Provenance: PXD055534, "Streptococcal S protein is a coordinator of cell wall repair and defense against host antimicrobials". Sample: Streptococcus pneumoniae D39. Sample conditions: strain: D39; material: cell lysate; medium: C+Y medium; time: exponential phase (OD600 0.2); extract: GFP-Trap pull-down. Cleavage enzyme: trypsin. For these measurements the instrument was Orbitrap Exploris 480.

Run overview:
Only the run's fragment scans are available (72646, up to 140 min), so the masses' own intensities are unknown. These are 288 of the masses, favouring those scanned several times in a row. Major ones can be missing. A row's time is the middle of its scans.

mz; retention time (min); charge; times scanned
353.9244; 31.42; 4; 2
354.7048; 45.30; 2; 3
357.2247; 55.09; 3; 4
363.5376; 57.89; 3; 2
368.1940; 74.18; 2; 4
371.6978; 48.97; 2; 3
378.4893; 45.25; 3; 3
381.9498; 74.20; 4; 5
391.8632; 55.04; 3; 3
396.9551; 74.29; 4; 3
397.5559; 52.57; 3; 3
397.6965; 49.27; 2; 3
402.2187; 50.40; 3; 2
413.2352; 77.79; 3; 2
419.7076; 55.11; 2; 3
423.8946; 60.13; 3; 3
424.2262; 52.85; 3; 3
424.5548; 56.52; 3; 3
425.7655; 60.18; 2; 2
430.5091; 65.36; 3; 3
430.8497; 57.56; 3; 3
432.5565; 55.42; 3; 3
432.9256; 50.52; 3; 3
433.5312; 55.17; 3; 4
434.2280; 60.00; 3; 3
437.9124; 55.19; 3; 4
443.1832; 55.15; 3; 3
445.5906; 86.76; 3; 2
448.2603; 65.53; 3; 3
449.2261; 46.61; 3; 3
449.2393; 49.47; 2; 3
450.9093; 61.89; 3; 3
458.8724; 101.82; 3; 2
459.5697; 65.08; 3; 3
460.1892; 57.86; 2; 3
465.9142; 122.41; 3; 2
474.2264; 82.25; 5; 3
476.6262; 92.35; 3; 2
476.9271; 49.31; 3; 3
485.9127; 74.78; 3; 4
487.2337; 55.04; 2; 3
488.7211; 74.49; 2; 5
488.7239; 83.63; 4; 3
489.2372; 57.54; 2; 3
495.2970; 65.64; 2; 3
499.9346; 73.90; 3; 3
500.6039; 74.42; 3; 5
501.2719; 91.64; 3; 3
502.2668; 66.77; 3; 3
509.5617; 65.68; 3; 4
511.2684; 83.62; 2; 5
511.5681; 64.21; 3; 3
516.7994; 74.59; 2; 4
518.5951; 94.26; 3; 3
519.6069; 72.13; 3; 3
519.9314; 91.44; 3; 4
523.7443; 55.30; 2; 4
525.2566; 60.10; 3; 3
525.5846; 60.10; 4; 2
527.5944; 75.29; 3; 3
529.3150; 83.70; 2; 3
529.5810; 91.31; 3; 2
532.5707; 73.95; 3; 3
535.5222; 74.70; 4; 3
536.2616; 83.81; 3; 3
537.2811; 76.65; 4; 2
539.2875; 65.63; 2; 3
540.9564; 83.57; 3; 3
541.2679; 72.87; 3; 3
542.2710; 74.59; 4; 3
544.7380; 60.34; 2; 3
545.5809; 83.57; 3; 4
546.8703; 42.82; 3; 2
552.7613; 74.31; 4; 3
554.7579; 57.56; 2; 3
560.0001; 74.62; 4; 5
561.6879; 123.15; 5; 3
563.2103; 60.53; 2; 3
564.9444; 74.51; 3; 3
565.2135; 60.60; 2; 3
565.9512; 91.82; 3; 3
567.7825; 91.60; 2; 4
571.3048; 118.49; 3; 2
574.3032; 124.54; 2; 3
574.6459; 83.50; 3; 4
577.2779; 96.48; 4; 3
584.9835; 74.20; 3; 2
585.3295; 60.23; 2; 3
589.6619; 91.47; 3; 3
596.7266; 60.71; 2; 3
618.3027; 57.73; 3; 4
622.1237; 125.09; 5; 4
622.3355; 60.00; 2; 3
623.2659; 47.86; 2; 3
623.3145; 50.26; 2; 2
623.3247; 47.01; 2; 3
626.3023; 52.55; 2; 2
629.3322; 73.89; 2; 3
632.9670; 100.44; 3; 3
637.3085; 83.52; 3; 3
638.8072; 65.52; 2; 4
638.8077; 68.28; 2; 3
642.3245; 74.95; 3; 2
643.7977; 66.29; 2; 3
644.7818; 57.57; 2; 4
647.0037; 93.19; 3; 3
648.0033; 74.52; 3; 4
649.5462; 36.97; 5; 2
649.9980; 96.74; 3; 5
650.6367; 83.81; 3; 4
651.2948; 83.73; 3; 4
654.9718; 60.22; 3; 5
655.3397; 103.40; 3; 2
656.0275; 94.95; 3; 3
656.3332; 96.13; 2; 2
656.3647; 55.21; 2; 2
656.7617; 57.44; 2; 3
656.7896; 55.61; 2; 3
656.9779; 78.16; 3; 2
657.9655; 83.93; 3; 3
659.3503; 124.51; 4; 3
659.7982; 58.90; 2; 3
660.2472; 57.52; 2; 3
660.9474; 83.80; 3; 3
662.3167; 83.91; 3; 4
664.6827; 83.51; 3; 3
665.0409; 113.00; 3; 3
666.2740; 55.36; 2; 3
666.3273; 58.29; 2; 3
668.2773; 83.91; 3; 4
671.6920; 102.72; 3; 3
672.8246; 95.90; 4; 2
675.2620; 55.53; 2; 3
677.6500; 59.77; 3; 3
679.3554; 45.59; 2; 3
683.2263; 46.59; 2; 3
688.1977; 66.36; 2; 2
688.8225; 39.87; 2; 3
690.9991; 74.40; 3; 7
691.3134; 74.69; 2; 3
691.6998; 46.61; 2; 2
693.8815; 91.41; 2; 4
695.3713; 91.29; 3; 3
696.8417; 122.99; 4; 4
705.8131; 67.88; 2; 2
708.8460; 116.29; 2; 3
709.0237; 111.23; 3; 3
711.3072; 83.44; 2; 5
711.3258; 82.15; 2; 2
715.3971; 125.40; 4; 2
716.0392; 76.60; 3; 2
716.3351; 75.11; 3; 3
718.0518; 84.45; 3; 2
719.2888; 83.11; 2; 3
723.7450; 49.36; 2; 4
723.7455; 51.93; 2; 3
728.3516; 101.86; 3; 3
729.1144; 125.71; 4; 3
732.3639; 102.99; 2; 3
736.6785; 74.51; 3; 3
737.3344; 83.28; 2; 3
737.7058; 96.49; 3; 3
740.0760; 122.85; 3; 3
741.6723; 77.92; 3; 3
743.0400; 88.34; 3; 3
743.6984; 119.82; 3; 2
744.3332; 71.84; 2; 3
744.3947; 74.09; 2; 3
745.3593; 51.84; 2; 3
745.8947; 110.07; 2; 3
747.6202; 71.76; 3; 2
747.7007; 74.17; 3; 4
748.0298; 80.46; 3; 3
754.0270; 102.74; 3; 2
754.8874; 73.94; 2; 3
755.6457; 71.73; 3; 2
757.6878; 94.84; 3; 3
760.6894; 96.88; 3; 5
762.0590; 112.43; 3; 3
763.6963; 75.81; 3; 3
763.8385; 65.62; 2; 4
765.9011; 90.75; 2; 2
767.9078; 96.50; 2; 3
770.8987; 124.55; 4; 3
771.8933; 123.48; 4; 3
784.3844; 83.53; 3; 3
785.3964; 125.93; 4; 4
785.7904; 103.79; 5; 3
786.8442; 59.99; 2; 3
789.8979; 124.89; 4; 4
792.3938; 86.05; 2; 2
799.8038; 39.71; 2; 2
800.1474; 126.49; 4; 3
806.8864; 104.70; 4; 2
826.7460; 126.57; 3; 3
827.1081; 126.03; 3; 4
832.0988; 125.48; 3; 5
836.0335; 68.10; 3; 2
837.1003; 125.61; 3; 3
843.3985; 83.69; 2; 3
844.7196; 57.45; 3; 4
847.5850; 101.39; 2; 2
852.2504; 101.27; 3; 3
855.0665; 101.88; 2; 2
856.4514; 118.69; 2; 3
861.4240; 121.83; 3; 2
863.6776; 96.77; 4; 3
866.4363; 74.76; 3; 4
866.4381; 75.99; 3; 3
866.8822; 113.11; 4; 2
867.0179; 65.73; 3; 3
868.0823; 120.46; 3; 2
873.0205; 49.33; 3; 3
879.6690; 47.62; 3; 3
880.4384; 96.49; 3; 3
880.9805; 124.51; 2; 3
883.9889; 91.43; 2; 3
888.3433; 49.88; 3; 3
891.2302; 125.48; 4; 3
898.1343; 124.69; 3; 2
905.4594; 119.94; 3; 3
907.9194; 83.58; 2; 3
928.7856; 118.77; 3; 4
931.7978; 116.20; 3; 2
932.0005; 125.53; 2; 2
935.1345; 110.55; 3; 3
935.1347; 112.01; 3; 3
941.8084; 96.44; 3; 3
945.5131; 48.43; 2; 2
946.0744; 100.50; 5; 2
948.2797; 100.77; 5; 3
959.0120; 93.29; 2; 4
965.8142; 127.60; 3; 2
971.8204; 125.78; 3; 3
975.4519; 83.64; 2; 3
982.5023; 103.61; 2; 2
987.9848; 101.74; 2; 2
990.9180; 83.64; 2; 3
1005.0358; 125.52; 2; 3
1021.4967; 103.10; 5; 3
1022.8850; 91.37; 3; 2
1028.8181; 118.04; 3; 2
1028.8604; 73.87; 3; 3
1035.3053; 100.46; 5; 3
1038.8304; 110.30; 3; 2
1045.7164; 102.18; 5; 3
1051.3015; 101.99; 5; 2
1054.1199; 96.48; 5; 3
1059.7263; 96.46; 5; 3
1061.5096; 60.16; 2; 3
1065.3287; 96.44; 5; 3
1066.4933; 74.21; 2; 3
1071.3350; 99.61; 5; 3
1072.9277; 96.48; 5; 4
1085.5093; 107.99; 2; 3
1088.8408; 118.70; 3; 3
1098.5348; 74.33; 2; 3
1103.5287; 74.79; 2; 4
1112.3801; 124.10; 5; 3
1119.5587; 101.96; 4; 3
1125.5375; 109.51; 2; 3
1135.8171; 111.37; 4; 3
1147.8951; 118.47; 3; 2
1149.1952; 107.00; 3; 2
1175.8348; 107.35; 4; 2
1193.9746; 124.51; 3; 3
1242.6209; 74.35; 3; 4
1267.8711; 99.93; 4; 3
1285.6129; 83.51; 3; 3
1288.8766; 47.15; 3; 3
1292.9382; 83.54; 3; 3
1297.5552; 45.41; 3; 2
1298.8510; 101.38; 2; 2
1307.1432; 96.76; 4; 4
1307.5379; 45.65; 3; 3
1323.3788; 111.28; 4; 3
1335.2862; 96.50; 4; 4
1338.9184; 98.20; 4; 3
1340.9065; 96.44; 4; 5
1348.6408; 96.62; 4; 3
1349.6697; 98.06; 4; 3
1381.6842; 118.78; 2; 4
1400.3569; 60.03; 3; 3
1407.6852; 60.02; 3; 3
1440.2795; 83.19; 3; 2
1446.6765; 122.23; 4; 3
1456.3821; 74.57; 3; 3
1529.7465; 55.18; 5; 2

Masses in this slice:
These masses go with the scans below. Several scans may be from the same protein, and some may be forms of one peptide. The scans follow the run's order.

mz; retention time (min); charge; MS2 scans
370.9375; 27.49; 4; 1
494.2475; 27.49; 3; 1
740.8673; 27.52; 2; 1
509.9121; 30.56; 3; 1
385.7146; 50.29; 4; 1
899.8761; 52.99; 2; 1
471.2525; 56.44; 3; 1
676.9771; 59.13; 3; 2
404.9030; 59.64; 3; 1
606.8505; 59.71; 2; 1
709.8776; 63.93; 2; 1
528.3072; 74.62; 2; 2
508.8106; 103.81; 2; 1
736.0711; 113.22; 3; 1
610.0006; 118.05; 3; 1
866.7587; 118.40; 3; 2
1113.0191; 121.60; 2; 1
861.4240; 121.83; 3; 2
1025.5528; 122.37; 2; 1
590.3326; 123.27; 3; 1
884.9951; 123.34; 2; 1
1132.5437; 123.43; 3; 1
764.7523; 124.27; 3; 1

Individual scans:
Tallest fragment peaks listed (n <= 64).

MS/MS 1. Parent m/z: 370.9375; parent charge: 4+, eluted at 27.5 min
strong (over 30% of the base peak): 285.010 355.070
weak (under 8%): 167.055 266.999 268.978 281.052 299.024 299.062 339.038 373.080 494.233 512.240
Candidate: ETVKPAHSHGFDR
Posterior probability: 60%
Other contenders: none found
From: Cell division protein FtsZ (ftsZ, A0A0H2ZNE0), if the peptide is right
Fragment annotation: {"y4": 494.23, "y9^2": 512.24}

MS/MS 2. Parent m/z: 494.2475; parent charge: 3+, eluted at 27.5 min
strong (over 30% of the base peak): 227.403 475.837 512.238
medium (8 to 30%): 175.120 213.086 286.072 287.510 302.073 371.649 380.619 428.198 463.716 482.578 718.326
Candidate: ETVKPAHSHGFDR
Posterior probability: 90%
Other contenders: none found
From: Cell division protein FtsZ (ftsZ, A0A0H2ZNE0)
Fragment annotation: {"y1": 175.12, "b2-H2O": 213.09, "y7^2": 428.20, "y8^2": 463.72, "y9^2": 512.24, "y6": 718.33}

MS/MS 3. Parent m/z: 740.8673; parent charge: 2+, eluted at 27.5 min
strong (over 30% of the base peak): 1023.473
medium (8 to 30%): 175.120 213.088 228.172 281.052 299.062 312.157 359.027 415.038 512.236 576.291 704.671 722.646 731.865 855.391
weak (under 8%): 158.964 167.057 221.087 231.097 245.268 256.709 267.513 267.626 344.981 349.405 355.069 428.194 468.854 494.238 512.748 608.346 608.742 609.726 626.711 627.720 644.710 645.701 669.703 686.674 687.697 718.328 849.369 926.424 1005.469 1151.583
Same neutral mass as scan 2, at another charge and at about the same time. Recurring here: scan 2's y1, y6, y7^2 and y9^2.
Candidate: ETVKPAHSHGFDR
Posterior probability: 99%
Other contenders: none found
From: Cell division protein FtsZ (ftsZ, A0A0H2ZNE0)
Fragment annotation: {"y1": 175.12, "b2-H2O": 213.09, "VK internal": 228.17, "b2": 231.10, "b3-H2O": 312.16, "y7^2": 428.19, "y4": 494.24, "y9^2": 512.24, "y10^2": 576.29, "b6-H2O": 608.35, "y6": 718.33, "parent-H2O^2": 731.87, "y7": 855.39, "y8": 926.42, "y9-H2O": 1005.47, "y9": 1023.47, "y10": 1151.58}

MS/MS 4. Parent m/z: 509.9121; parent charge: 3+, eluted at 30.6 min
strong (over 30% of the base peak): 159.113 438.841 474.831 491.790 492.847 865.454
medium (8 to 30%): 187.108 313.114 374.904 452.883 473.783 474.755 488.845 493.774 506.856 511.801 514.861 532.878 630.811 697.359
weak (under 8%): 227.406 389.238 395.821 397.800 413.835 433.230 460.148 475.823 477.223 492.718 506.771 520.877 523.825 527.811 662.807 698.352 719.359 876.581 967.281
Candidate: SVQSNM[Oxidation]PANGHLEK
Posterior probability: 90%
Other contenders: none found
From: Serine protease (SPD_2068, A0A0H2ZQD7)
Fragment annotation: {"a2": 159.11, "b2": 187.11, "y3": 389.24, "y8^2": 433.23, "y12-NH3^2": 662.81, "y6": 697.36, "y8": 865.45}

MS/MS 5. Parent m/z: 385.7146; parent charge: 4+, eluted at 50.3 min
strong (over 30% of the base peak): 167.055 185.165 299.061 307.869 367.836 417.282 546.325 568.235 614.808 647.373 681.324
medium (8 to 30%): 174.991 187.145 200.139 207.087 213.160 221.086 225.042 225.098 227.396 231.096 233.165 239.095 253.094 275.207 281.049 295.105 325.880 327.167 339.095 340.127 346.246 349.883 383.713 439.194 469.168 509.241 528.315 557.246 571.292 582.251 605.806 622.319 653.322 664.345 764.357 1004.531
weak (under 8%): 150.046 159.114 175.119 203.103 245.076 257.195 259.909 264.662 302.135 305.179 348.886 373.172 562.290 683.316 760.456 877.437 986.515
Candidate: VLVSHDEITEAAKK
Posterior probability: 99%
Other contenders: none found
From: Hypoxanthine-guanine phosphoribosyltransferase (hpt, Q97TC4)
Fragment annotation: {"a2": 185.17, "b2": 213.16, "y2-H2O": 257.20, "y5-H2O^2": 264.66, "y2": 275.21, "TEA internal": 302.14, "SHD internal": 340.13, "y3": 346.25, "TEAA internal": 373.17, "y4": 417.28, "VSHD internal": 439.19, "SHDE internal": 469.17, "y5-H2O": 528.32, "y5": 546.33, "b10^2": 562.29, "y10^2": 571.29, "y11-H2O^2": 605.81, "y11^2": 614.81, "y6": 647.37, "y12^2": 664.35, "y7": 760.46, "y9-H2O": 986.52, "y9": 1004.53}

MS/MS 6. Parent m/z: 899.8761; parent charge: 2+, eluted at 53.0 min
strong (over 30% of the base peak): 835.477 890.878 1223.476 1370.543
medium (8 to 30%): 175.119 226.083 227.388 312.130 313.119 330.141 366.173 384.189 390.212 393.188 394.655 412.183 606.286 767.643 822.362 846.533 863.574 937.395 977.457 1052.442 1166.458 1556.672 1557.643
Candidate: QNSVFGNDDTDTDSQR
Posterior probability: 99%
Other contenders: none found
From: Serine protease (SPD_2068, A0A0H2ZQD7)
Fragment annotation: {"y1": 175.12, "b2-NH3": 226.08, "b3-H2O": 312.13, "b3-NH3": 313.12, "b3": 330.14, "y3": 390.21, "b4-NH3": 412.18, "y5": 606.29, "y7": 822.36, "parent-H2O^2": 890.88, "y8": 937.40, "y10": 1166.46, "y11": 1223.48, "y12": 1370.54, "y14": 1556.67}

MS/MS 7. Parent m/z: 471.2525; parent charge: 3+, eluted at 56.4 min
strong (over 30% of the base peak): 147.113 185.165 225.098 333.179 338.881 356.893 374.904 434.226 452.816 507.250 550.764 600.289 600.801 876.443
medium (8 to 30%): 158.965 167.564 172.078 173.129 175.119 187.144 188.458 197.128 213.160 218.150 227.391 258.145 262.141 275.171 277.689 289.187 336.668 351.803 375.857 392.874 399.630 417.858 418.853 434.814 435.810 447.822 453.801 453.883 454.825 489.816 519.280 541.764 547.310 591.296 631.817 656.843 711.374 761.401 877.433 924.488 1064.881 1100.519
Compared with scan 5, the neutral mass is about 128.09 Da lighter. Shared peaks include scan 5's b2. Moved by the same mass: scan 5's y2 to 147.11 (y1 here), y3 to 218.15 (y2 here), y4 to 289.19 (y3 here), y6 to 519.28 (y5 here), y9 to 876.44 (y8 here).
Candidate: VLVSHDEITEAAK
Posterior probability: 99%
Other contenders: none found
From: Hypoxanthine-guanine phosphoribosyltransferase (hpt, Q97TC4)
Fragment annotation: {"y1": 147.11, "a2": 185.17, "b2": 213.16, "y2": 218.15, "SH internal": 225.10, "y3": 289.19, "y9^2": 507.25, "y5": 519.28, "y10-H2O^2": 541.76, "y10^2": 550.76, "y11-H2O^2": 591.30, "y11^2": 600.29, "y12^2": 656.84, "y7": 761.40, "y8": 876.44, "y10": 1100.52}

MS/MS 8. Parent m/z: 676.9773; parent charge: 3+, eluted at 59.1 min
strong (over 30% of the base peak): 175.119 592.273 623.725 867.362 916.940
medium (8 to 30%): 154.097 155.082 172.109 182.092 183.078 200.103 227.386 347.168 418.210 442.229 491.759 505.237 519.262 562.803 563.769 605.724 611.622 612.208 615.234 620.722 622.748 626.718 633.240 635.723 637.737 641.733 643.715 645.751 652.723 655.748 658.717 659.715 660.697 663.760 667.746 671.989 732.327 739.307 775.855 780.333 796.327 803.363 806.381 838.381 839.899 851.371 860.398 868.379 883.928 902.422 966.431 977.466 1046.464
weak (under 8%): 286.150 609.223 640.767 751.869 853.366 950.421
Candidate: not identified

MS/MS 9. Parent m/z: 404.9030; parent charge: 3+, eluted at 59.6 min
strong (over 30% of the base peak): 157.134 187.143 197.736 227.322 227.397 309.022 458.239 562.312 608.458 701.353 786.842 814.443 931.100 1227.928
Candidate: IATLLDKPEGR
Posterior probability: 90%
Other contenders: none found
From: Hypoxanthine-guanine phosphoribosyltransferase (hpt, Q97TC4)
Fragment annotation: {"a2": 157.13, "y4": 458.24, "y6": 701.35, "y7": 814.44}

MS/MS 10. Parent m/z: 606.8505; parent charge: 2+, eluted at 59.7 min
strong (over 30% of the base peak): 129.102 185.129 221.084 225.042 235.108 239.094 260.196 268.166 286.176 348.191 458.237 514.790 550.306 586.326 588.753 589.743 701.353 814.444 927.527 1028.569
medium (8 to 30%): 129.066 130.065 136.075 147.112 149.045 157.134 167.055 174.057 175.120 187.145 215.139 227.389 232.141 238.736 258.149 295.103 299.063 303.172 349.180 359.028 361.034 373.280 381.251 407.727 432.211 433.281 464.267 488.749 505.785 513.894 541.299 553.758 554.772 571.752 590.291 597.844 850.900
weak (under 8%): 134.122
Same neutral mass as scan 9, at another charge and at about the same time. The peaks in common include that scan's y4, y6 and y7.
Candidate: IATLLDKPEGR
Posterior probability: 99%
Other contenders: none found
From: Hypoxanthine-guanine phosphoribosyltransferase (hpt, Q97TC4)
Fragment annotation: {"a2": 157.13, "y1": 175.12, "b2": 185.13, "TL-CO internal": 187.15, "TL internal": 215.14, "y2": 232.14, "b3-H2O": 268.17, "b3": 286.18, "b4-H2O": 381.25, "y7^2": 407.73, "y4": 458.24, "y8^2": 464.27, "y9-H2O^2": 505.79, "y9^2": 514.79, "y10-H2O^2": 541.30, "y10^2": 550.31, "y5": 586.33, "parent-H2O^2": 597.84, "y6": 701.35, "y7": 814.44, "y8": 927.53, "y9": 1028.57}

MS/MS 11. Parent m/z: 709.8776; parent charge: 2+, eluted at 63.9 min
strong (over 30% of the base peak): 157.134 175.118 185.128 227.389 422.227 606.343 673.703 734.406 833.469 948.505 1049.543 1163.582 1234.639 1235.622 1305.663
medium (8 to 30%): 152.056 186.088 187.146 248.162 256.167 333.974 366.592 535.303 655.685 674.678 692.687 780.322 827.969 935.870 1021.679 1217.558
Candidate: IAANTDVQALSSTK
Posterior probability: 99%
Other contenders: none found
From: Cell division protein FtsZ (ftsZ, A0A0H2ZNE0)
Fragment annotation: {"a2": 157.13, "b2": 185.13, "AN internal": 186.09, "y2": 248.16, "b3": 256.17, "y4": 422.23, "y5": 535.30, "y6": 606.34, "y7": 734.41, "y8": 833.47, "y9": 948.51, "y10": 1049.54, "y11": 1163.58, "y12": 1234.64, "y13": 1305.66}

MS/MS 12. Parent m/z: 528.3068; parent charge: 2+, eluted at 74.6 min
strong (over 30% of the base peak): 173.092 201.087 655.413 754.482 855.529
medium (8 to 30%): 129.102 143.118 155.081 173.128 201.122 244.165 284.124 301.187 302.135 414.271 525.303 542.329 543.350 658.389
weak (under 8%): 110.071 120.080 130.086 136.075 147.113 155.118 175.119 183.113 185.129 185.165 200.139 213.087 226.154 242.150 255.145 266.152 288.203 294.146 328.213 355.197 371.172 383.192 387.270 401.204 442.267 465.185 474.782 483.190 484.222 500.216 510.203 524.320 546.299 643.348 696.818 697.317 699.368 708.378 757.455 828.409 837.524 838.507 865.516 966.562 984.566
Candidate: AETVIQLGPK
Posterior probability: 99%
Other contenders: none found
From: Cell division protein FtsZ (ftsZ, A0A0H2ZNE0)
Fragment annotation: {"y1-H2O": 129.10, "y1-NH3": 130.09, "y1": 147.11, "GP internal": 155.08, "a2": 173.09, "TV-CO internal": 173.13, "TV-H2O internal": 183.11, "b2": 201.09, "TV internal": 201.12, "y2-H2O": 226.15, "IQ internal": 242.15, "y2": 244.17, "b3-H2O": 284.12, "y3": 301.19, "b3": 302.14, "y6^2": 328.21, "b4-H2O": 383.19, "b4": 401.20, "y4": 414.27, "TVIQ internal": 442.27, "y5-NH3": 525.30, "y5": 542.33, "y6": 655.41, "y7": 754.48, "y8-H2O": 837.52, "y8-NH3": 838.51, "y8": 855.53, "y9-H2O": 966.56, "y9": 984.57}

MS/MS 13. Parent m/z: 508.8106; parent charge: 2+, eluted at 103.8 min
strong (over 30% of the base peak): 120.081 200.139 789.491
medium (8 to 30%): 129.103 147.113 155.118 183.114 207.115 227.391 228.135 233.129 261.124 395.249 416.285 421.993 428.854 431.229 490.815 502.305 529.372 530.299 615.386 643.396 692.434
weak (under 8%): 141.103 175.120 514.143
Candidate: NLPYIGVLK
Posterior probability: 90%
Other contenders: none found
From: Hypoxanthine-guanine phosphoribosyltransferase (hpt, Q97TC4)
Fragment annotation: {"y1-H2O": 129.10, "y1": 147.11, "a2": 200.14, "b2": 228.14, "PY-CO internal": 233.13, "PY internal": 261.12, "y7^2": 395.25, "y4": 416.29, "PYIG internal": 431.23, "y5": 529.37, "PYIGV internal": 530.30, "y6": 692.43, "y7": 789.49}

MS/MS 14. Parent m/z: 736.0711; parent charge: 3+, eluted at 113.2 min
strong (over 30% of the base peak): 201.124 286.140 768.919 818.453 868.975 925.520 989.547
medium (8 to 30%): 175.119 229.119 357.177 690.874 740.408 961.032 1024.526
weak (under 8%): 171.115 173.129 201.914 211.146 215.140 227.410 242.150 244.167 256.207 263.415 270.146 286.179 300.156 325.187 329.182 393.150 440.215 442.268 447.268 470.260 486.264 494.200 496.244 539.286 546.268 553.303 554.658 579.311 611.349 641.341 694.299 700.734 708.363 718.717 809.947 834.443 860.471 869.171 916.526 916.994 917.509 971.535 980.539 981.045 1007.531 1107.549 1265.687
Candidate: DLGALTVGVVTRPFGFEGSKR
Posterior probability: 99%
Other contenders: none found
From: Cell division protein FtsZ (ftsZ, A0A0H2ZNE0)
Fragment annotation: {"LG internal": 171.12, "y1": 175.12, "a2": 201.12, "LT internal": 215.14, "b2": 229.12, "LGA internal": 242.15, "b3": 286.14, "ALT internal": 286.18, "a4": 329.18, "b4": 357.18, "a5": 442.27, "y4": 447.27, "b5": 470.26, "b6-H2O": 553.30, "y11^2": 641.34, "y12^2": 690.87, "y13^2": 740.41, "y14^2": 768.92, "y15-NH3^2": 809.95, "y15^2": 818.45, "y16-NH3^2": 860.47, "y16^2": 868.98, "y18^2": 961.03, "y19-H2O^2": 980.54, "y19-H2O^2+i": 981.05, "y19^2": 989.55, "y9": 1024.53}

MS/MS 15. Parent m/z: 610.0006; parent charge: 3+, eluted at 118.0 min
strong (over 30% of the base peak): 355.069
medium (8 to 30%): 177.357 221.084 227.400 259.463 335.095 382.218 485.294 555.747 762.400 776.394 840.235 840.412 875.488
Candidate: HVLFVEDIIDTGQTLK
Posterior probability: 60%
Other contenders: none found
From: Hypoxanthine-guanine phosphoribosyltransferase (hpt, Q97TC4), if the peptide is right
Fragment annotation: {"y7": 762.40, "b14-NH3^2": 776.39, "b7": 840.41, "y8": 875.49}

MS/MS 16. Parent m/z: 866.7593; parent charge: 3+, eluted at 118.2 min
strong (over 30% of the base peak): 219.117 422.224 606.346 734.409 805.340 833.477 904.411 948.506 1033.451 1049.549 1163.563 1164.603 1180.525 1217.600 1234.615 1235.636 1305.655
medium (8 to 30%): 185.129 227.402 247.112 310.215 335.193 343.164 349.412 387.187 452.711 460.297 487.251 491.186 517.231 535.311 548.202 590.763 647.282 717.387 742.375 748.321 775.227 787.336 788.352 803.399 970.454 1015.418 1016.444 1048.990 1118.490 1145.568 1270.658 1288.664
Compared with scan 11, this peptide measures about 1179.52 Da heavier. Recurring here: that scan's y5, y6, y7, y8, y9, y10, y12 and y13.
Candidate: M[Oxidation]VDEGVTGVEFIAANTDVQALSSTK
Posterior probability: 99%
Other contenders: none found
From: Cell division protein FtsZ (ftsZ, A0A0H2ZNE0)
Fragment annotation: {"IA internal": 185.13, "a2": 219.12, "b2": 247.11, "y3": 335.19, "DVQ internal": 343.16, "EGVT internal": 387.19, "y4": 422.22, "b4": 491.19, "y5": 535.31, "b5": 548.20, "y6": 606.35, "b6": 647.28, "y7-NH3": 717.39, "y7": 734.41, "b7": 748.32, "b8-H2O": 787.34, "b8": 805.34, "y8": 833.48, "b9": 904.41, "y9": 948.51, "b10": 1033.45, "y10": 1049.55, "y11-H2O": 1145.57, "b11": 1180.53, "y12-NH3": 1217.60, "y12": 1234.62, "y13": 1305.66}

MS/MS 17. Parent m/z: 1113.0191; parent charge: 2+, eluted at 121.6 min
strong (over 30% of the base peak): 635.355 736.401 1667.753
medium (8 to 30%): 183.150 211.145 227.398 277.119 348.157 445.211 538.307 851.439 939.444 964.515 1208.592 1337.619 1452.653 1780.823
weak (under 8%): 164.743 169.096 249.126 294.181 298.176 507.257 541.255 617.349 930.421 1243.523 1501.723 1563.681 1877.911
Candidate: FEAPISQDEDELDTPPFFK
Posterior probability: 99%
Other contenders: none found
From: Cell division protein FtsZ (ftsZ, A0A0H2ZNE0)
Fragment annotation: {"AP internal": 169.10, "PI-CO internal": 183.15, "PI internal": 211.15, "a2": 249.13, "b2": 277.12, "y2": 294.18, "PIS internal": 298.18, "b3": 348.16, "b4": 445.21, "y4": 538.31, "y5": 635.36, "y6": 736.40, "y7": 851.44, "y16-H2O^2": 930.42, "y16^2": 939.44, "y8": 964.52, "y10": 1208.59, "b11-H2O": 1243.52, "y11": 1337.62, "y12": 1452.65, "y13-NH3": 1563.68, "y14": 1667.75, "y15": 1780.82, "y16": 1877.91}

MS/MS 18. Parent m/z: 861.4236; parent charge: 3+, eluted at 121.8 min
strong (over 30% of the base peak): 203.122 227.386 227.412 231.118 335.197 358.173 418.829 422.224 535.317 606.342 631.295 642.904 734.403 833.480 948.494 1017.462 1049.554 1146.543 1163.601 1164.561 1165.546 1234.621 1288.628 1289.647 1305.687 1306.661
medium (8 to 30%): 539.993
Relative to scan 16, the neutral mass is about 16.01 Da lighter. Recurring here: that scan's y4, y5, y6, y7, y8, y9, y10 and y12. Shifted by that mass: scan 16's b10 to 1017.46.
Candidate: MVDEGVTGVEFIAANTDVQALSSTK
Posterior probability: 70%
Other contenders: M[Oxidation]IDEGVAGVEFIAANTDVQALSSTK (confidence 30%)
The evidence is split between these peptides.
From: Cell division protein FtsZ (ftsZ, A0A0H2ZNE0), if the peptide is right
Fragment annotation, assuming the first: {"a2": 203.12, "b2": 231.12, "y3": 335.20, "AANT internal": 358.17, "y4": 422.22, "y5": 535.32, "y6": 606.34, "y7": 734.40, "y8": 833.48, "y9": 948.49, "b10": 1017.46, "y10": 1049.55, "y11-NH3": 1146.54, "y11": 1163.60, "y12": 1234.62, "y13-NH3": 1288.63, "y13": 1305.69}

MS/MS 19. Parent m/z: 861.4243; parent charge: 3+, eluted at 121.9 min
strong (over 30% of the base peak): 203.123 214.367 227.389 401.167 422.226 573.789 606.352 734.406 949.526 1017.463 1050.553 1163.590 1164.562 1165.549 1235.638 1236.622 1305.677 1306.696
Compared with scan 11, the neutral mass is about 1163.51 Da heavier. Recurring here: scan 11's y4, y6, y7, y11 and y13.
Candidate: M[Oxidation]IDEGVAGVEFIAANTDVQALSSTK
Posterior probability: 75%
Other contenders: MVDEGVTGVEFIAANTDVQALSSTK (confidence 15%)
The evidence is split between these peptides.
Fragment annotation, assuming the first: {"DEGV internal": 401.17, "y4": 422.23, "y11-NH3^2": 573.79, "y6": 606.35, "y7": 734.41, "b10": 1017.46, "y11": 1163.59, "y13": 1305.68}

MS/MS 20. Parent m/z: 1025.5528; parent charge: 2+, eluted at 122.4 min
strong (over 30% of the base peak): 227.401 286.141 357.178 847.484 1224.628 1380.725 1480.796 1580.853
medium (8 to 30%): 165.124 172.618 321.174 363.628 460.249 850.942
Candidate: DLGALTVGVVTRPFGFEGSK
Posterior probability: 90%
Other contenders: none found
From: Cell division protein FtsZ (ftsZ, A0A0H2ZNE0)
Fragment annotation: {"b3": 286.14, "b4": 357.18, "y16^2": 847.48, "y11": 1224.63, "y13": 1380.73, "y15": 1580.85}

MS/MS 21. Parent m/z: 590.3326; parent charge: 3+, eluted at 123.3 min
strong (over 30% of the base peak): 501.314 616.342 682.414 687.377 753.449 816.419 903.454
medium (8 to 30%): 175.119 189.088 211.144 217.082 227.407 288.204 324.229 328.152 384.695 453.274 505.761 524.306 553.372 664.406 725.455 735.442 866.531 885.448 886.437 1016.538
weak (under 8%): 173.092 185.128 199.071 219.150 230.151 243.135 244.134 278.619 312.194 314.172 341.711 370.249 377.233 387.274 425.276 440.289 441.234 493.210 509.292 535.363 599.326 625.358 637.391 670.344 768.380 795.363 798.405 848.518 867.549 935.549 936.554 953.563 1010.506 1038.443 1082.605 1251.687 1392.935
Candidate: KTPLLEALSEADNVLR
Posterior probability: 99%
Other contenders: none found
From: Cell division protein FtsZ (ftsZ, A0A0H2ZNE0)
Fragment annotation: {"y1": 175.12, "AL internal": 185.13, "SE-CO internal": 189.09, "SE-H2O internal": 199.07, "PL internal": 211.14, "SE internal": 217.08, "b2": 230.15, "LE internal": 243.14, "y2": 288.20, "TPL internal": 312.19, "LEA internal": 314.17, "PLL internal": 324.23, "b6^2": 341.71, "y3-NH3": 370.25, "b7^2": 377.23, "y3": 387.27, "TPLL internal": 425.28, "b4": 440.29, "PLLE internal": 453.27, "y4": 501.31, "PLLEA internal": 524.31, "b5-H2O": 535.36, "b5": 553.37, "y5": 616.34, "PLLEAL internal": 637.39, "b6-H2O": 664.41, "y6-NH3": 670.34, "b6": 682.41, "y6": 687.38, "a7": 725.46, "b7-H2O": 735.44, "b7": 753.45, "y7-H2O": 798.41, "y7": 816.42, "b8-H2O": 848.52, "b8": 866.53, "y8-H2O": 885.45, "y8-NH3": 886.44, "y8": 903.45, "b9-H2O": 935.55, "b9-NH3": 936.55, "b9": 953.56, "y9": 1016.54, "b10": 1082.61}

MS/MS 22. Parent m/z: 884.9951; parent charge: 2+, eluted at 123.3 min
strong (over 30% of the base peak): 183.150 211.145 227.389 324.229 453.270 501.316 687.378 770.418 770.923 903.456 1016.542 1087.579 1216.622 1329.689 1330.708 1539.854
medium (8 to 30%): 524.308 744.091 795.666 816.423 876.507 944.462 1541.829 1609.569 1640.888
The same neutral mass as scan 21, in a different charge state and at about the same time. Recurring here: that scan's y4, y6, y7, y8 and y9.
Candidate: KTPLLEALSEADNVLR
Posterior probability: 99%
Other contenders: none found
From: Cell division protein FtsZ (ftsZ, A0A0H2ZNE0)
Fragment annotation: {"PL-CO internal": 183.15, "PL internal": 211.15, "PLL internal": 324.23, "PLLE internal": 453.27, "y4": 501.32, "PLLEA internal": 524.31, "y6": 687.38, "y14^2": 770.42, "y14^2+i": 770.92, "y7": 816.42, "y8": 903.46, "y9": 1016.54, "y10": 1087.58, "y11": 1216.62, "y14": 1539.85, "y15": 1640.89}

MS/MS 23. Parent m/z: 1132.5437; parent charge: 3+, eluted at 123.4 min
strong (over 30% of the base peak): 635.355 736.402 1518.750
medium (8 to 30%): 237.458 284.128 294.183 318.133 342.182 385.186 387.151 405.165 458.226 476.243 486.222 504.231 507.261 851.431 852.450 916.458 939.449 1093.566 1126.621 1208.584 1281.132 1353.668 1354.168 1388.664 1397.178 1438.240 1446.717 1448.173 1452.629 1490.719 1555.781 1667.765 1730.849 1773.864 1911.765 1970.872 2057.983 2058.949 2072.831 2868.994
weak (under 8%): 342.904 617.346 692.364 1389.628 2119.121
Relative to scan 17, this peptide measures about 1170.59 Da heavier. Recurring here: scan 17's y2, y5, y6, y7, y10, y12, y14 and y16^2. Moved by the same mass: that scan's b3 to 1518.75 (b14 here).
Candidate: TTDSVVSPVERFEAPISQDEDELDTPPFFK
Posterior probability: 90%
Other contenders: none found
From: Cell division protein FtsZ (ftsZ, A0A0H2ZNE0)
Fragment annotation: {"y2": 294.18, "b3": 318.13, "PPF internal": 342.18, "b4-H2O": 387.15, "b4": 405.17, "b5-H2O": 486.22, "b5": 504.23, "y5": 635.36, "y6": 736.40, "y7": 851.43, "y16^2": 939.45, "y9": 1093.57, "y10": 1208.58, "y23^2": 1353.67, "y23^2+i": 1354.17, "y24-NH3^2": 1388.66, "y24^2": 1397.18, "y25^2": 1446.72, "y12": 1452.63, "b14": 1518.75, "y14": 1667.77}

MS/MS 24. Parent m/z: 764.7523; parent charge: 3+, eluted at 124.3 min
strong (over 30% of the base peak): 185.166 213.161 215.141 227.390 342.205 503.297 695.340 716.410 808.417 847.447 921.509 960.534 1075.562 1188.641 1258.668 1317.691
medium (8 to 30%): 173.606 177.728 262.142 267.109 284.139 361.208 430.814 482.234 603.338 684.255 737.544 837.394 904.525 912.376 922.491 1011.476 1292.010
Candidate: EHVDTLLIISNNNLLEIVDK
Posterior probability: 90%
Other contenders: none found
From: Cell division protein FtsZ (ftsZ, A0A0H2ZNE0)
Fragment annotation: {"y2": 262.14, "b2": 267.11, "EIV internal": 342.21, "y3": 361.21, "y5": 603.34, "b6": 695.34, "y6": 716.41, "b7": 808.42, "b8": 921.51, "y11": 1258.67}

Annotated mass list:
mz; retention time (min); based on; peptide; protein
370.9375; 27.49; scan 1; ETVKPAHSHGFDR (uncertain); ftsZ, if the peptide is right
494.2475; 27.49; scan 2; ETVKPAHSHGFDR; ftsZ
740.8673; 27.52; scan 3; ETVKPAHSHGFDR; ftsZ
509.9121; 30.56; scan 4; SVQSNM[Oxidation]PANGHLEK; Serine protease (A0A0H2ZQD7)
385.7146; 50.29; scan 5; VLVSHDEITEAAKK; hpt
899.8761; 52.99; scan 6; QNSVFGNDDTDTDSQR; Serine protease (A0A0H2ZQD7)
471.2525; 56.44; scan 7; VLVSHDEITEAAK; hpt
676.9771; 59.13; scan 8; unassigned; -
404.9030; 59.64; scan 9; IATLLDKPEGR; hpt
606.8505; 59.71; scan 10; IATLLDKPEGR; hpt
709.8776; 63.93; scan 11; IAANTDVQALSSTK; ftsZ
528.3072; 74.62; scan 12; AETVIQLGPK; ftsZ
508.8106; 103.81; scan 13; NLPYIGVLK; hpt
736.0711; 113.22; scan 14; DLGALTVGVVTRPFGFEGSKR; ftsZ
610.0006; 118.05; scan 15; HVLFVEDIIDTGQTLK (uncertain); hpt, if the peptide is right
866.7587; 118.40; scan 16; M[Oxidation]VDEGVTGVEFIAANTDVQALSSTK; ftsZ
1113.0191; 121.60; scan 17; FEAPISQDEDELDTPPFFK; ftsZ
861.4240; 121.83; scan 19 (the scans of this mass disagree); M[Oxidation]IDEGVAGVEFIAANTDVQALSSTK (uncertain); -
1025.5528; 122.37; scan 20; DLGALTVGVVTRPFGFEGSK; ftsZ
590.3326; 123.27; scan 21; KTPLLEALSEADNVLR; ftsZ
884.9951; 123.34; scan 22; KTPLLEALSEADNVLR; ftsZ
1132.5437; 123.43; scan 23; TTDSVVSPVERFEAPISQDEDELDTPPFFK; ftsZ
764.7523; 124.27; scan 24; EHVDTLLIISNNNLLEIVDK; ftsZ

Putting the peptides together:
- Scans 2, 3, 11, 12, 14, 16, 17, 20, 21, 22, 23 and 24: 10 peptides of Cell division protein FtsZ (ftsZ, A0A0H2ZNE0). These scans cover residues 31-65, 124-144, 157-192, 337-349 and 388-417 of its 419 residues. Scans 1 and 18 may belong here too.
- Scans 4 and 6: 2 peptides of Serine protease (SPD_2068, A0A0H2ZQD7). These scans cover residues 83-98 and 323-336 of its 393 residues.
- Scans 5, 7, 9, 10 and 13: 4 peptides of Hypoxanthine-guanine phosphoribosyltransferase (hpt, Q97TC4). These scans cover residues 9-22, 125-135 and 166-174 of its 180 residues. Scan 15 may belong here too.